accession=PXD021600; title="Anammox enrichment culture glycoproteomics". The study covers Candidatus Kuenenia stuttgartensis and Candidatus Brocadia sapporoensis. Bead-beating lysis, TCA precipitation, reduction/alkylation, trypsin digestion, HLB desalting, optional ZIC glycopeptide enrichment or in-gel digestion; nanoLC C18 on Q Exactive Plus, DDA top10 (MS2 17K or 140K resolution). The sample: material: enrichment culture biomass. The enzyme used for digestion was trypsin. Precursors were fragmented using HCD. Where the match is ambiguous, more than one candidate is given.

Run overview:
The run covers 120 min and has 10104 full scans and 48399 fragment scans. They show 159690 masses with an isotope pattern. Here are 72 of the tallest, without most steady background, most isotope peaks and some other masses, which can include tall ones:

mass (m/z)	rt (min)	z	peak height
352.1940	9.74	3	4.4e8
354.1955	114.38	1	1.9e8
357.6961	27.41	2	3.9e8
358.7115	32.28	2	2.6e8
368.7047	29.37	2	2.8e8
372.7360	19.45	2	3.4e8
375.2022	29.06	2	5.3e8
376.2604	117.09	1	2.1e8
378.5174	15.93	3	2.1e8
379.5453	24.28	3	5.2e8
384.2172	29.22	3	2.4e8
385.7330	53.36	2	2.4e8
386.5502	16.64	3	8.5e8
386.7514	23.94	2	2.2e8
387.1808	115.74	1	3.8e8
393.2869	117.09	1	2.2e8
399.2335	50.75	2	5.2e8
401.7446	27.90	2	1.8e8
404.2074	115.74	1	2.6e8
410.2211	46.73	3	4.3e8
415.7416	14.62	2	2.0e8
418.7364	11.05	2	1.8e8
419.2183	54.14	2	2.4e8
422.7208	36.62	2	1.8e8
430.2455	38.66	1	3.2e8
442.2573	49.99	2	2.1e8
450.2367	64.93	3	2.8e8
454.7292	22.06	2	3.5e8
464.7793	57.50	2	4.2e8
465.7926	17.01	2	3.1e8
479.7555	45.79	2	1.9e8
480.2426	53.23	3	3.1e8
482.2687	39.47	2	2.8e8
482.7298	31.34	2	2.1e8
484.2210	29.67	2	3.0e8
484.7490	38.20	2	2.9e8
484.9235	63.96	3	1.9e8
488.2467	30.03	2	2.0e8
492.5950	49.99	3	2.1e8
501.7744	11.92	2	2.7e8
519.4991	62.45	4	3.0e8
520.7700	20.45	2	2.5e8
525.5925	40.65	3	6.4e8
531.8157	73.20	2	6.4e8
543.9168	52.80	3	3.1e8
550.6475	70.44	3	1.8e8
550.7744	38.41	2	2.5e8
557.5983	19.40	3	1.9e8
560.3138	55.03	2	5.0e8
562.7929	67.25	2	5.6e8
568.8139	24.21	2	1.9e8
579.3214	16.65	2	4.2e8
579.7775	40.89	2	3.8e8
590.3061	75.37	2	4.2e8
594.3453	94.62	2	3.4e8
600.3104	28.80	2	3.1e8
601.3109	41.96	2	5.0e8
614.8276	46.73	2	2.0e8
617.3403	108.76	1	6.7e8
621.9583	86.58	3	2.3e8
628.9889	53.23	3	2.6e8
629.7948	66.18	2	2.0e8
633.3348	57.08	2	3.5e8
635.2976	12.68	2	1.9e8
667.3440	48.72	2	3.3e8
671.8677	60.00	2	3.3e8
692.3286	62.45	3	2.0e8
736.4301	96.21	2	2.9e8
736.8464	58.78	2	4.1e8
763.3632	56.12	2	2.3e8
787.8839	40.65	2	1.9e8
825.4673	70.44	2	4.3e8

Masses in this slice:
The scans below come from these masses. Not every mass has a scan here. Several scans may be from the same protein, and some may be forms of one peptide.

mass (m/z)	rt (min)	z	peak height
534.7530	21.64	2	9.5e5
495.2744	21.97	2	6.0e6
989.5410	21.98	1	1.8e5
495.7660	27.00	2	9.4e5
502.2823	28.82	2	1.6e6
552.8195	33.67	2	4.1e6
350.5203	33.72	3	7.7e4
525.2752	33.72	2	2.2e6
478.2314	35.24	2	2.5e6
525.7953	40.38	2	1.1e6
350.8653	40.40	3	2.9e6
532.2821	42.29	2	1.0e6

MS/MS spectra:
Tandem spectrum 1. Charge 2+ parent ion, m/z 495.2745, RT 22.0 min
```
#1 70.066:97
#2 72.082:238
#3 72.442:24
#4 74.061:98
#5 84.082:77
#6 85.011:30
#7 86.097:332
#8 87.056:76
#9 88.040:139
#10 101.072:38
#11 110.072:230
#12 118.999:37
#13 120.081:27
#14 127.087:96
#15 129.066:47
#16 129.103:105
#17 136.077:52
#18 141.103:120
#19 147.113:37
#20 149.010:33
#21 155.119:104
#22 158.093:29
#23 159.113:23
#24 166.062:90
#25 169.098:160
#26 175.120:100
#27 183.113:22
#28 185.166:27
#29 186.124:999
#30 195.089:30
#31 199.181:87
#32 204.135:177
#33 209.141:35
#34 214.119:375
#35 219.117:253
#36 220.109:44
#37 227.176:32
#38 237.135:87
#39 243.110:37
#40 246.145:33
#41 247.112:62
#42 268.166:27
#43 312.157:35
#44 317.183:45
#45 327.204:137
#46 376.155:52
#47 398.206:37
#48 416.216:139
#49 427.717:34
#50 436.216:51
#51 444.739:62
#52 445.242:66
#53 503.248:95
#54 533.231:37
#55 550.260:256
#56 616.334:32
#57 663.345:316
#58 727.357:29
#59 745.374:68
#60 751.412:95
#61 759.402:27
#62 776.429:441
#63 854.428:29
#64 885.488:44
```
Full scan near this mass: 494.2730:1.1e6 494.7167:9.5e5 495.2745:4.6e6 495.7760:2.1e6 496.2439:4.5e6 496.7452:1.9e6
Fragment ions: 175.120 (y1 +R); 436.216 (y4 +SSS); 550.260 (y5 +N); 663.345 (y6 +I); 776.429 (y7 +L); 214.119 (b2 +NV); 327.204 (b3 +L); 158.093 (y1-NH3); 533.231 (y5-NH3); 759.402 (y7-NH3); 87.056 (a1); 186.124 (a2); 199.181 (int LI-CO); 227.176 (int LI); 72.082 (imm(V)); 86.097 (imm(L/I))
Putative peptide: NVLINSSSR - 0.99
From: 3-oxoacyl-(Acyl-carrier-protein) synthase, KASII (KsCSTR_20960, A0A6G7GPN6, Kuenenia stuttgartiensis)
Looks chimeric with: M(+15.99)VEISPDGK (2+, m/z 496.24): 147.113 (y1); 204.135 (y2); 247.112 (b2); 376.155 (b3); 416.216 (y4); 503.248 (y5); 616.334 (y6); 745.374 (y7)

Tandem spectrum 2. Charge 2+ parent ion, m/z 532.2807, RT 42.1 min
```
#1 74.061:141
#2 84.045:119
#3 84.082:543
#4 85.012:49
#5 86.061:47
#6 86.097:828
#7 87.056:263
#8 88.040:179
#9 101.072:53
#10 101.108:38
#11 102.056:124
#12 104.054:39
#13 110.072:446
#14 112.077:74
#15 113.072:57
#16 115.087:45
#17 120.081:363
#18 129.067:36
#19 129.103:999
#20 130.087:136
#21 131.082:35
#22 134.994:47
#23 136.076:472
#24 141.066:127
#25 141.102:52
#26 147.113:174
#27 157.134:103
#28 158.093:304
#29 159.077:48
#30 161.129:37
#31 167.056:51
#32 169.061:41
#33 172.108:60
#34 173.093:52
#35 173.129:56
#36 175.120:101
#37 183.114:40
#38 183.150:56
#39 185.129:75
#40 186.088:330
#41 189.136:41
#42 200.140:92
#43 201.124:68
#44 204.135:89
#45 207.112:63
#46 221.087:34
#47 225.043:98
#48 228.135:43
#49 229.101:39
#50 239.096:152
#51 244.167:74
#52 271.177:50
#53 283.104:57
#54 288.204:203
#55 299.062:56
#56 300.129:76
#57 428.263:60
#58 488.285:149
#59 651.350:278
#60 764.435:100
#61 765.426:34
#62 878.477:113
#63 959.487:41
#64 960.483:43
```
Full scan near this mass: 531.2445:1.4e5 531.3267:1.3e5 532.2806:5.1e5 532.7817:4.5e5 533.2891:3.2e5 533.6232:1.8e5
Fragment ions: 189.136 (y1 +R(+14.02)); 288.204 (y2 +V); 488.285 (y4 +AE); 651.350 (y5 +Y); 764.435 (y6 +I); 878.477 (y7 +N); 186.088 (b2 +NA); 300.129 (b3 +N); 172.108 (y1-NH3); 271.177 (y2-NH3); 169.061 (b2-NH3); 283.104 (b3-NH3); 87.056 (a1); 158.093 (a2); 84.045 (imm(E-H2O)); 86.097 (imm(L/I)); 102.056 (imm(E)); 136.076 (imm(Y))
Putative peptide: NANIYAEVR(+14.02) - 0.85
From: 3-oxoacyl-(Acyl-carrier-protein) synthase, KASII (KsCSTR_20960, A0A6G7GPN6, Kuenenia stuttgartiensis)

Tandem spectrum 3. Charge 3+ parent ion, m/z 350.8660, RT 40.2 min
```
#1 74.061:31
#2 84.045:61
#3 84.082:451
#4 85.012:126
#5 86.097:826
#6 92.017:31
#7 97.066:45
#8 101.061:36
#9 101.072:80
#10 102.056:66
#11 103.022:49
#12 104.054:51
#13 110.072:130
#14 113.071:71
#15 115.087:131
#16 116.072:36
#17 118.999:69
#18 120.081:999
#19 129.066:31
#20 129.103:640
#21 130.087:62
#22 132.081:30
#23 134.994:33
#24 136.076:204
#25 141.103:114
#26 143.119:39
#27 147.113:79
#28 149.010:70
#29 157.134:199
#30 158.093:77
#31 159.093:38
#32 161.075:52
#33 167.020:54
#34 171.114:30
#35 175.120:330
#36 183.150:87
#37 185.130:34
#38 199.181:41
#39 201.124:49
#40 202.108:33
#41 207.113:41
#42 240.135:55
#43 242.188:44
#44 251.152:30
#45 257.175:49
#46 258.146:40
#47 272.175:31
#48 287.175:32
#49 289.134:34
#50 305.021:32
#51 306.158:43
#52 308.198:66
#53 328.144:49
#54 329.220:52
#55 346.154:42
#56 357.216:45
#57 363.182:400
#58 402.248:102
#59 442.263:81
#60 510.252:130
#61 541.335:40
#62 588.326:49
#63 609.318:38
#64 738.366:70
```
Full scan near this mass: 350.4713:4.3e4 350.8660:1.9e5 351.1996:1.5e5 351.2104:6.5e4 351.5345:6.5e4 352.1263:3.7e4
Fragment ions: 175.120 (y1 +R); 306.158 (y2 +M); 363.182 (y3 +G); 510.252 (y4 +F); 609.318 (y5 +V); 738.366 (y6 +E); 185.130 (b2 +AL); 442.263 (b4 +KE); 541.335 (b5 +V); 158.093 (y1-NH3); 289.134 (y2-NH3); 346.154 (y3-NH3); 157.134 (a2); 240.135 (int KE-H2O); 242.188 (int LK); 258.146 (int KE); 357.216 (int KEV); 84.045 (imm(E-H2O)); 84.082 (imm(K-NH3)); 86.097 (imm(L/I)); 102.056 (imm(E)); 104.054 (imm(M)); 120.081 (imm(F))
Putative peptide: ALKEVFGMR - 0.99
From: 3-oxoacyl-(Acyl-carrier-protein) synthase, KASII (KsCSTR_20960, A0A6G7GPN6, Kuenenia stuttgartiensis)

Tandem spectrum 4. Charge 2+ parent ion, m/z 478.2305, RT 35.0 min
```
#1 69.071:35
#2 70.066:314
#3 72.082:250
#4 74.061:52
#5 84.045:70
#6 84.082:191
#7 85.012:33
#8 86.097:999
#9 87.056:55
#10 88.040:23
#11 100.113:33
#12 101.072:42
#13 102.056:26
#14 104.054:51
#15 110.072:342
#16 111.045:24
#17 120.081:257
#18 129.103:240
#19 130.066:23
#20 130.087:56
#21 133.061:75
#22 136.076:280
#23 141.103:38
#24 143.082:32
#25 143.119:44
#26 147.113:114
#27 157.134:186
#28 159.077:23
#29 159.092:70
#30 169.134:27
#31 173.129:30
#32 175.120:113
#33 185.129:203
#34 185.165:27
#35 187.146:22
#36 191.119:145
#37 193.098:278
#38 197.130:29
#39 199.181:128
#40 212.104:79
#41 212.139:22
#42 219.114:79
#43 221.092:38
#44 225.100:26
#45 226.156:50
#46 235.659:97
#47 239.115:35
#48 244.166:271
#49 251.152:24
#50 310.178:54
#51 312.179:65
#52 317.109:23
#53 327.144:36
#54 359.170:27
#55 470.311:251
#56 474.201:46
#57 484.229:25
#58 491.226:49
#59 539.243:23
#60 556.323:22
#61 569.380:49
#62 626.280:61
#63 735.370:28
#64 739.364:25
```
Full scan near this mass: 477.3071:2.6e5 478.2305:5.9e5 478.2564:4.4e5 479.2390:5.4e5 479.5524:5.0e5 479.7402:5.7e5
Fragment ions: 147.113 (y1 +K); 244.166 (y2 +P); 735.370 (y7); 221.092 (b2 +GY); 129.103 (y1-H2O); 130.087 (y1-NH3); 226.156 (y2-H2O); 193.098 (a2); 70.066 (imm(P)); 74.061 (imm(T)); 84.082 (imm(K-NH3)); 88.040 (imm(D)); 120.081 (imm(F)); 136.076 (imm(Y))
Putative peptide: GYGTAFDPK - 0.90
From: 3-oxoacyl-(Acyl-carrier-protein) synthase, KASII (KsCSTR_20960, A0A6G7GPN6, Kuenenia stuttgartiensis)

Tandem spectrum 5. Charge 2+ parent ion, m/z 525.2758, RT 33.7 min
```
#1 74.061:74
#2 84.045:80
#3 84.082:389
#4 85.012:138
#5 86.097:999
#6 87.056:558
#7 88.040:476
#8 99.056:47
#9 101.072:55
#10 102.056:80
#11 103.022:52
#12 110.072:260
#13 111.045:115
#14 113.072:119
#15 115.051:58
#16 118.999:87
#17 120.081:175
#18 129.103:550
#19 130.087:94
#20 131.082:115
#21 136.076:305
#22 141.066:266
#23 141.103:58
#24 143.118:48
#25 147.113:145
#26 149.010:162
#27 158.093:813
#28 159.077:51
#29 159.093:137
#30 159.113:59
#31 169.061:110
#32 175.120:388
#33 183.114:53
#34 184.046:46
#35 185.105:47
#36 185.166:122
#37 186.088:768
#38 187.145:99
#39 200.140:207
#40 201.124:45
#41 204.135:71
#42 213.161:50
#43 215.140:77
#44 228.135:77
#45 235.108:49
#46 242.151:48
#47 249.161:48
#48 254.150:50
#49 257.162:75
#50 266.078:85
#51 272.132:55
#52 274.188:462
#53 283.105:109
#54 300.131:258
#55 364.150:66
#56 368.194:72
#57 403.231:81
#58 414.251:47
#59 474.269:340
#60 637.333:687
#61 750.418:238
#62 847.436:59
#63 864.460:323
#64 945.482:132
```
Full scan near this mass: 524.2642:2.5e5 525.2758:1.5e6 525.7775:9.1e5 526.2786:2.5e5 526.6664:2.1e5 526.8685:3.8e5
Relative to scan 2, this peptide measures about 14.01 Da lighter. The peaks in common include that scan's b2 and b3. Moved by the same mass: that scan's y1 to 175.120, y2 to 274.188, y4 to 474.269, y5 to 637.333, y6 to 750.418.
Fragment ions: 175.120 (y1 +R); 274.188 (y2 +V); 403.231 (y3 +E); 474.269 (y4 +A); 637.333 (y5 +Y); 750.418 (y6 +I); 864.460 (y7 +N); 186.088 (b2 +NA); 300.131 (b3 +N); 257.162 (y2-NH3); 847.436 (y7-NH3); 169.061 (b2-NH3); 283.105 (b3-NH3); 87.056 (a1); 158.093 (a2); 200.140 (int NI-CO); 228.135 (int NI); 235.108 (int YA); 364.150 (int YAE); 84.045 (imm(E-H2O)); 86.097 (imm(L/I)); 102.056 (imm(E)); 136.076 (imm(Y))
Putative peptide: NANIYAEVR - 0.99
From: 3-oxoacyl-(Acyl-carrier-protein) synthase, KASII (KsCSTR_20960, A0A6G7GPN6, Kuenenia stuttgartiensis)

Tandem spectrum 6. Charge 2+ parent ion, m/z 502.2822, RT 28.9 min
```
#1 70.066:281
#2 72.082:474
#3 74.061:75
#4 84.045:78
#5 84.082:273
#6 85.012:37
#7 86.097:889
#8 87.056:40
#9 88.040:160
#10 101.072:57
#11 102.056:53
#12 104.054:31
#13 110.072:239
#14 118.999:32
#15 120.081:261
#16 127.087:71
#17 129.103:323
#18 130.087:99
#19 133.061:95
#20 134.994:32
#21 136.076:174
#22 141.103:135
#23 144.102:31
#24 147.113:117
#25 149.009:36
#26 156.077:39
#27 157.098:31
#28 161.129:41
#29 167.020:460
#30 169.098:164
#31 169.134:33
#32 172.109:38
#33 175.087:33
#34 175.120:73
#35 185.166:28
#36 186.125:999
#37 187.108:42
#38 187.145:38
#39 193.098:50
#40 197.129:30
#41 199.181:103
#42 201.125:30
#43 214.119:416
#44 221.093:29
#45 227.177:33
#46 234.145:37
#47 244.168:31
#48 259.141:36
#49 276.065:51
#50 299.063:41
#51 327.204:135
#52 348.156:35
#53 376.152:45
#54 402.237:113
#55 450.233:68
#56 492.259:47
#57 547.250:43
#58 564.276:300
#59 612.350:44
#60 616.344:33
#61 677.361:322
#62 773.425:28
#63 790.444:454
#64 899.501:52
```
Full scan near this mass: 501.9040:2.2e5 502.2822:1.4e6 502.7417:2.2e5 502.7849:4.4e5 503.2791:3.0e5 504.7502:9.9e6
Relative to scan 1, the neutral mass is about 14.02 Da heavier. Recurring here: scan 1's b2 and b3. Moved by the same mass: that scan's y4 to 450.233, y5 to 564.276, y6 to 677.361, y7 to 790.444.
Fragment ions: 450.233 (y4); 564.276 (y5 +N); 677.361 (y6 +I); 790.444 (y7 +L); 214.119 (b2 +NV); 327.204 (b3 +L); 172.109 (y1-NH3); 259.141 (y2-NH3); 547.250 (y5-NH3); 773.425 (y7-NH3); 87.056 (a1); 186.125 (a2); 199.181 (int LI-CO); 227.177 (int LI); 72.082 (imm(V)); 86.097 (imm(L/I))
Putative peptide: NVLINSSSR(+14.02) - 0.80
From: 3-oxoacyl-(Acyl-carrier-protein) synthase, KASII (KsCSTR_20960, A0A6G7GPN6, Kuenenia stuttgartiensis), if the peptide is right

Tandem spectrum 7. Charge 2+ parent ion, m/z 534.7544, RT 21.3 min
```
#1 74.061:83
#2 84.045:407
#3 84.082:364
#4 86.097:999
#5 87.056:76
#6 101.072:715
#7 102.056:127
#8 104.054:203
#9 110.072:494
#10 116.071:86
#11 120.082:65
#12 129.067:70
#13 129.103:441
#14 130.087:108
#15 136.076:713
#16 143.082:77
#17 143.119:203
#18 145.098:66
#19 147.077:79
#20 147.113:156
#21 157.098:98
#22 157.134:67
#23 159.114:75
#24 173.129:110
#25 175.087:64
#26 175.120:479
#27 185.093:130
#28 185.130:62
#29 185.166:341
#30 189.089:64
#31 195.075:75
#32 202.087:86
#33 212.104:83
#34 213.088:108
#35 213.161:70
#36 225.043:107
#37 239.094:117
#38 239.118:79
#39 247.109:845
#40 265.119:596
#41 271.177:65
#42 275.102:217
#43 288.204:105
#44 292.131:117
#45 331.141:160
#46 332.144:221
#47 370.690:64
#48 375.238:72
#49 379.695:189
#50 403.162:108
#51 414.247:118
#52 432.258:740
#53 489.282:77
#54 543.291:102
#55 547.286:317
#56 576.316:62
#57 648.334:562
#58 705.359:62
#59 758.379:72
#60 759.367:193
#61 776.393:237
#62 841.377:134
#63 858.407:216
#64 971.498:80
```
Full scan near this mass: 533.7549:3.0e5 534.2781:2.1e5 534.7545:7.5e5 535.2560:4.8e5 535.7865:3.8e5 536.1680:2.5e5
Fragment ions: 175.120 (y1 +R); 288.204 (y2 +I); 375.238 (y3 +S); 432.258 (y4 +G); 547.286 (y5 +D); 648.334 (y6 +T); 776.393 (y7 +Q); 271.177 (y2-NH3); 414.247 (y4-H2O); 758.379 (y7-H2O); 759.367 (y7-NH3); 379.695 (y7-H2O++); 275.102 (b2-H2O); 403.162 (b3-H2O); 102.056 (a1); 265.119 (a2); 292.131 (int YQ); 74.061 (imm(T)); 84.045 (imm(E-H2O)); 86.097 (imm(L/I)); 101.072 (imm(Q)); 136.076 (imm(Y))
Putative peptide: EYQTDGSIR - 0.99
From: 3-oxoacyl-(Acyl-carrier-protein) synthase, KASII (KsCSTR_20960, A0A6G7GPN6, Kuenenia stuttgartiensis)

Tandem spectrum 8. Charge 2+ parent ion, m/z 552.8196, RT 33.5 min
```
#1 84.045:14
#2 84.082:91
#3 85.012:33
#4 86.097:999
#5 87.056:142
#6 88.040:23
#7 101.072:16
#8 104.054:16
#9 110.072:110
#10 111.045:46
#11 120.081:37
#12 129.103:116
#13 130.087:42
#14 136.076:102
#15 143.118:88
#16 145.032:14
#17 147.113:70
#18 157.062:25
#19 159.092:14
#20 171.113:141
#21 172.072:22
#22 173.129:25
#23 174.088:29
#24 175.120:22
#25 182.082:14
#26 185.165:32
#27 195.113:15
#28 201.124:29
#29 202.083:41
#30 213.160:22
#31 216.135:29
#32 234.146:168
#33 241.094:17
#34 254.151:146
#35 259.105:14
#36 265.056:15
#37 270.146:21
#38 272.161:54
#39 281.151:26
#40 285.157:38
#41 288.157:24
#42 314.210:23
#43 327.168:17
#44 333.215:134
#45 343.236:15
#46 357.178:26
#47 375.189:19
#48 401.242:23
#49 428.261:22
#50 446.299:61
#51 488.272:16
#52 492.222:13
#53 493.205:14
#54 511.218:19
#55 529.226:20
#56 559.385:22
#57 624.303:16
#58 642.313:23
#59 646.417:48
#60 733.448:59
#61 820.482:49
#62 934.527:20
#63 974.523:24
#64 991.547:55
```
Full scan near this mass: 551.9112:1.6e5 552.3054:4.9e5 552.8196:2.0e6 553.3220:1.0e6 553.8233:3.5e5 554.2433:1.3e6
Fragment ions: 147.113 (y1 +K); 234.146 (y2 +S); 333.215 (y3 +V); 446.299 (y4 +I); 559.385 (y5 +L); 646.417 (y6 +S); 733.448 (y7 +S); 820.482 (y8 +S); 934.527 (y9 +N); 991.547 (y10 +G); 171.113 (b2 +LG); 285.157 (b3 +N); 129.103 (y1-H2O); 130.087 (y1-NH3); 216.135 (y2-H2O); 974.523 (y10-NH3); 529.226 (b6-NH3); 642.313 (b7-NH3); 143.118 (a2); 172.072 (int GN); 173.129 (int SL-CO); 174.088 (int NS-CO); 185.165 (int IV-CO); 201.124 (int SL); 202.083 (int NS); 213.160 (int IV); 241.094 (int GNS-H2O); 259.105 (int GNS); 270.146 (int SSL-H2O); 288.157 (int SSL); 314.210 (int SLI); 375.189 (int SSSL); 401.242 (int SSLI); 84.082 (imm(K-NH3)); 86.097 (imm(L/I)); 87.056 (imm(N))
Putative peptide: LGNSSSLIVSK - 0.99
From: 3-oxoacyl-(Acyl-carrier-protein) synthase, KASII (KsCSTR_20960, A0A6G7GPN6, Kuenenia stuttgartiensis)

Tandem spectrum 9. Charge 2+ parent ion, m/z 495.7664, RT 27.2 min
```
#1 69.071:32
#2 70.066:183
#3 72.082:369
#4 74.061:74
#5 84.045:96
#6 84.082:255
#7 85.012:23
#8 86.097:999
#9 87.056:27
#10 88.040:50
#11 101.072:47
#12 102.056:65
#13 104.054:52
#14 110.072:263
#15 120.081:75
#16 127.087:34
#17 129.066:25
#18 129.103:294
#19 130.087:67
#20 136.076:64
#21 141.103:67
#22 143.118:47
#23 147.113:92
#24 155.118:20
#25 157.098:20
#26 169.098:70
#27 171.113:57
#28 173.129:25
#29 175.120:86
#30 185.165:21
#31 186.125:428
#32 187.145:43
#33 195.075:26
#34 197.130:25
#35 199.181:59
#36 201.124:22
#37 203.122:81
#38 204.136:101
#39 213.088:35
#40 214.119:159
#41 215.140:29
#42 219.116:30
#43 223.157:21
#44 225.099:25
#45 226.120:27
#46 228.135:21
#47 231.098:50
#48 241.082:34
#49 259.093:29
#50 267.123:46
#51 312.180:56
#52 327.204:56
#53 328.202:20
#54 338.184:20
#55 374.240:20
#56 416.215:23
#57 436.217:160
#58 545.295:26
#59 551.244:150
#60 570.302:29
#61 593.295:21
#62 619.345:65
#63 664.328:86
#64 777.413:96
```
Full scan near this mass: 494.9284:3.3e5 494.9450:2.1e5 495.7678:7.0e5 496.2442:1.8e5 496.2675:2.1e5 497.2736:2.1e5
Compared with scan 1, this peptide measures about 0.98 Da heavier. Recurring here: that scan's b2, b3, y1 and y4. Shifted by that mass: scan 1's y5 to 551.244, y6 to 664.328, y7 to 777.413.
Fragment ions: 175.120 (y1 +R); 436.217 (y4 +SSS); 551.244 (y5 +N(+0.98)); 664.328 (y6 +I); 777.413 (y7 +L); 214.119 (b2 +NV); 327.204 (b3 +L); 267.123 (y5-H2O++); 87.056 (a1); 186.125 (a2); 72.082 (imm(V)); 86.097 (imm(L/I))
Putative peptide: NVLIN(+0.98)SSSR - 0.99
From: 3-oxoacyl-(Acyl-carrier-protein) synthase, KASII (KsCSTR_20960, A0A6G7GPN6, Kuenenia stuttgartiensis)

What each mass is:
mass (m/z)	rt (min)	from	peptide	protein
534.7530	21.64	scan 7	EYQTDGSIR	3-oxoacyl-(Acyl-carrier-protein) synthase, KASII (A0A6G7GPN6)
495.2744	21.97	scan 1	NVLINSSSR	3-oxoacyl-(Acyl-carrier-protein) synthase, KASII (A0A6G7GPN6)
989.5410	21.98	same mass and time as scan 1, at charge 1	NVLINSSSR	3-oxoacyl-(Acyl-carrier-protein) synthase, KASII (A0A6G7GPN6)
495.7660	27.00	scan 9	NVLIN(+0.98)SSSR	3-oxoacyl-(Acyl-carrier-protein) synthase, KASII (A0A6G7GPN6)
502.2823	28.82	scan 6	NVLINSSSR(+14.02) (uncertain)	3-oxoacyl-(Acyl-carrier-protein) synthase, KASII (A0A6G7GPN6), if the peptide is right
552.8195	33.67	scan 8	LGNSSSLIVSK	3-oxoacyl-(Acyl-carrier-protein) synthase, KASII (A0A6G7GPN6)
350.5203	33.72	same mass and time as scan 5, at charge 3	NANIYAEVR	3-oxoacyl-(Acyl-carrier-protein) synthase, KASII (A0A6G7GPN6)
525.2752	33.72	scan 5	NANIYAEVR	3-oxoacyl-(Acyl-carrier-protein) synthase, KASII (A0A6G7GPN6)
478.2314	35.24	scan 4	GYGTAFDPK	3-oxoacyl-(Acyl-carrier-protein) synthase, KASII (A0A6G7GPN6)
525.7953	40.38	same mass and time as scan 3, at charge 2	ALKEVFGMR	3-oxoacyl-(Acyl-carrier-protein) synthase, KASII (A0A6G7GPN6)
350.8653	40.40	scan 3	ALKEVFGMR	3-oxoacyl-(Acyl-carrier-protein) synthase, KASII (A0A6G7GPN6)
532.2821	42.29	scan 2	NANIYAEVR(+14.02)	3-oxoacyl-(Acyl-carrier-protein) synthase, KASII (A0A6G7GPN6)

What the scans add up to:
- Scans 1, 2, 3, 4, 5, 7, 8 and 9: 6 peptides of 3-oxoacyl-(Acyl-carrier-protein) synthase, KASII (KsCSTR_20960, A0A6G7GPN6, Kuenenia stuttgartiensis). These scans cover residues 250-267, 273-281, 317-325 and 391-410 of its 412 residues. Scan 6 may belong here too.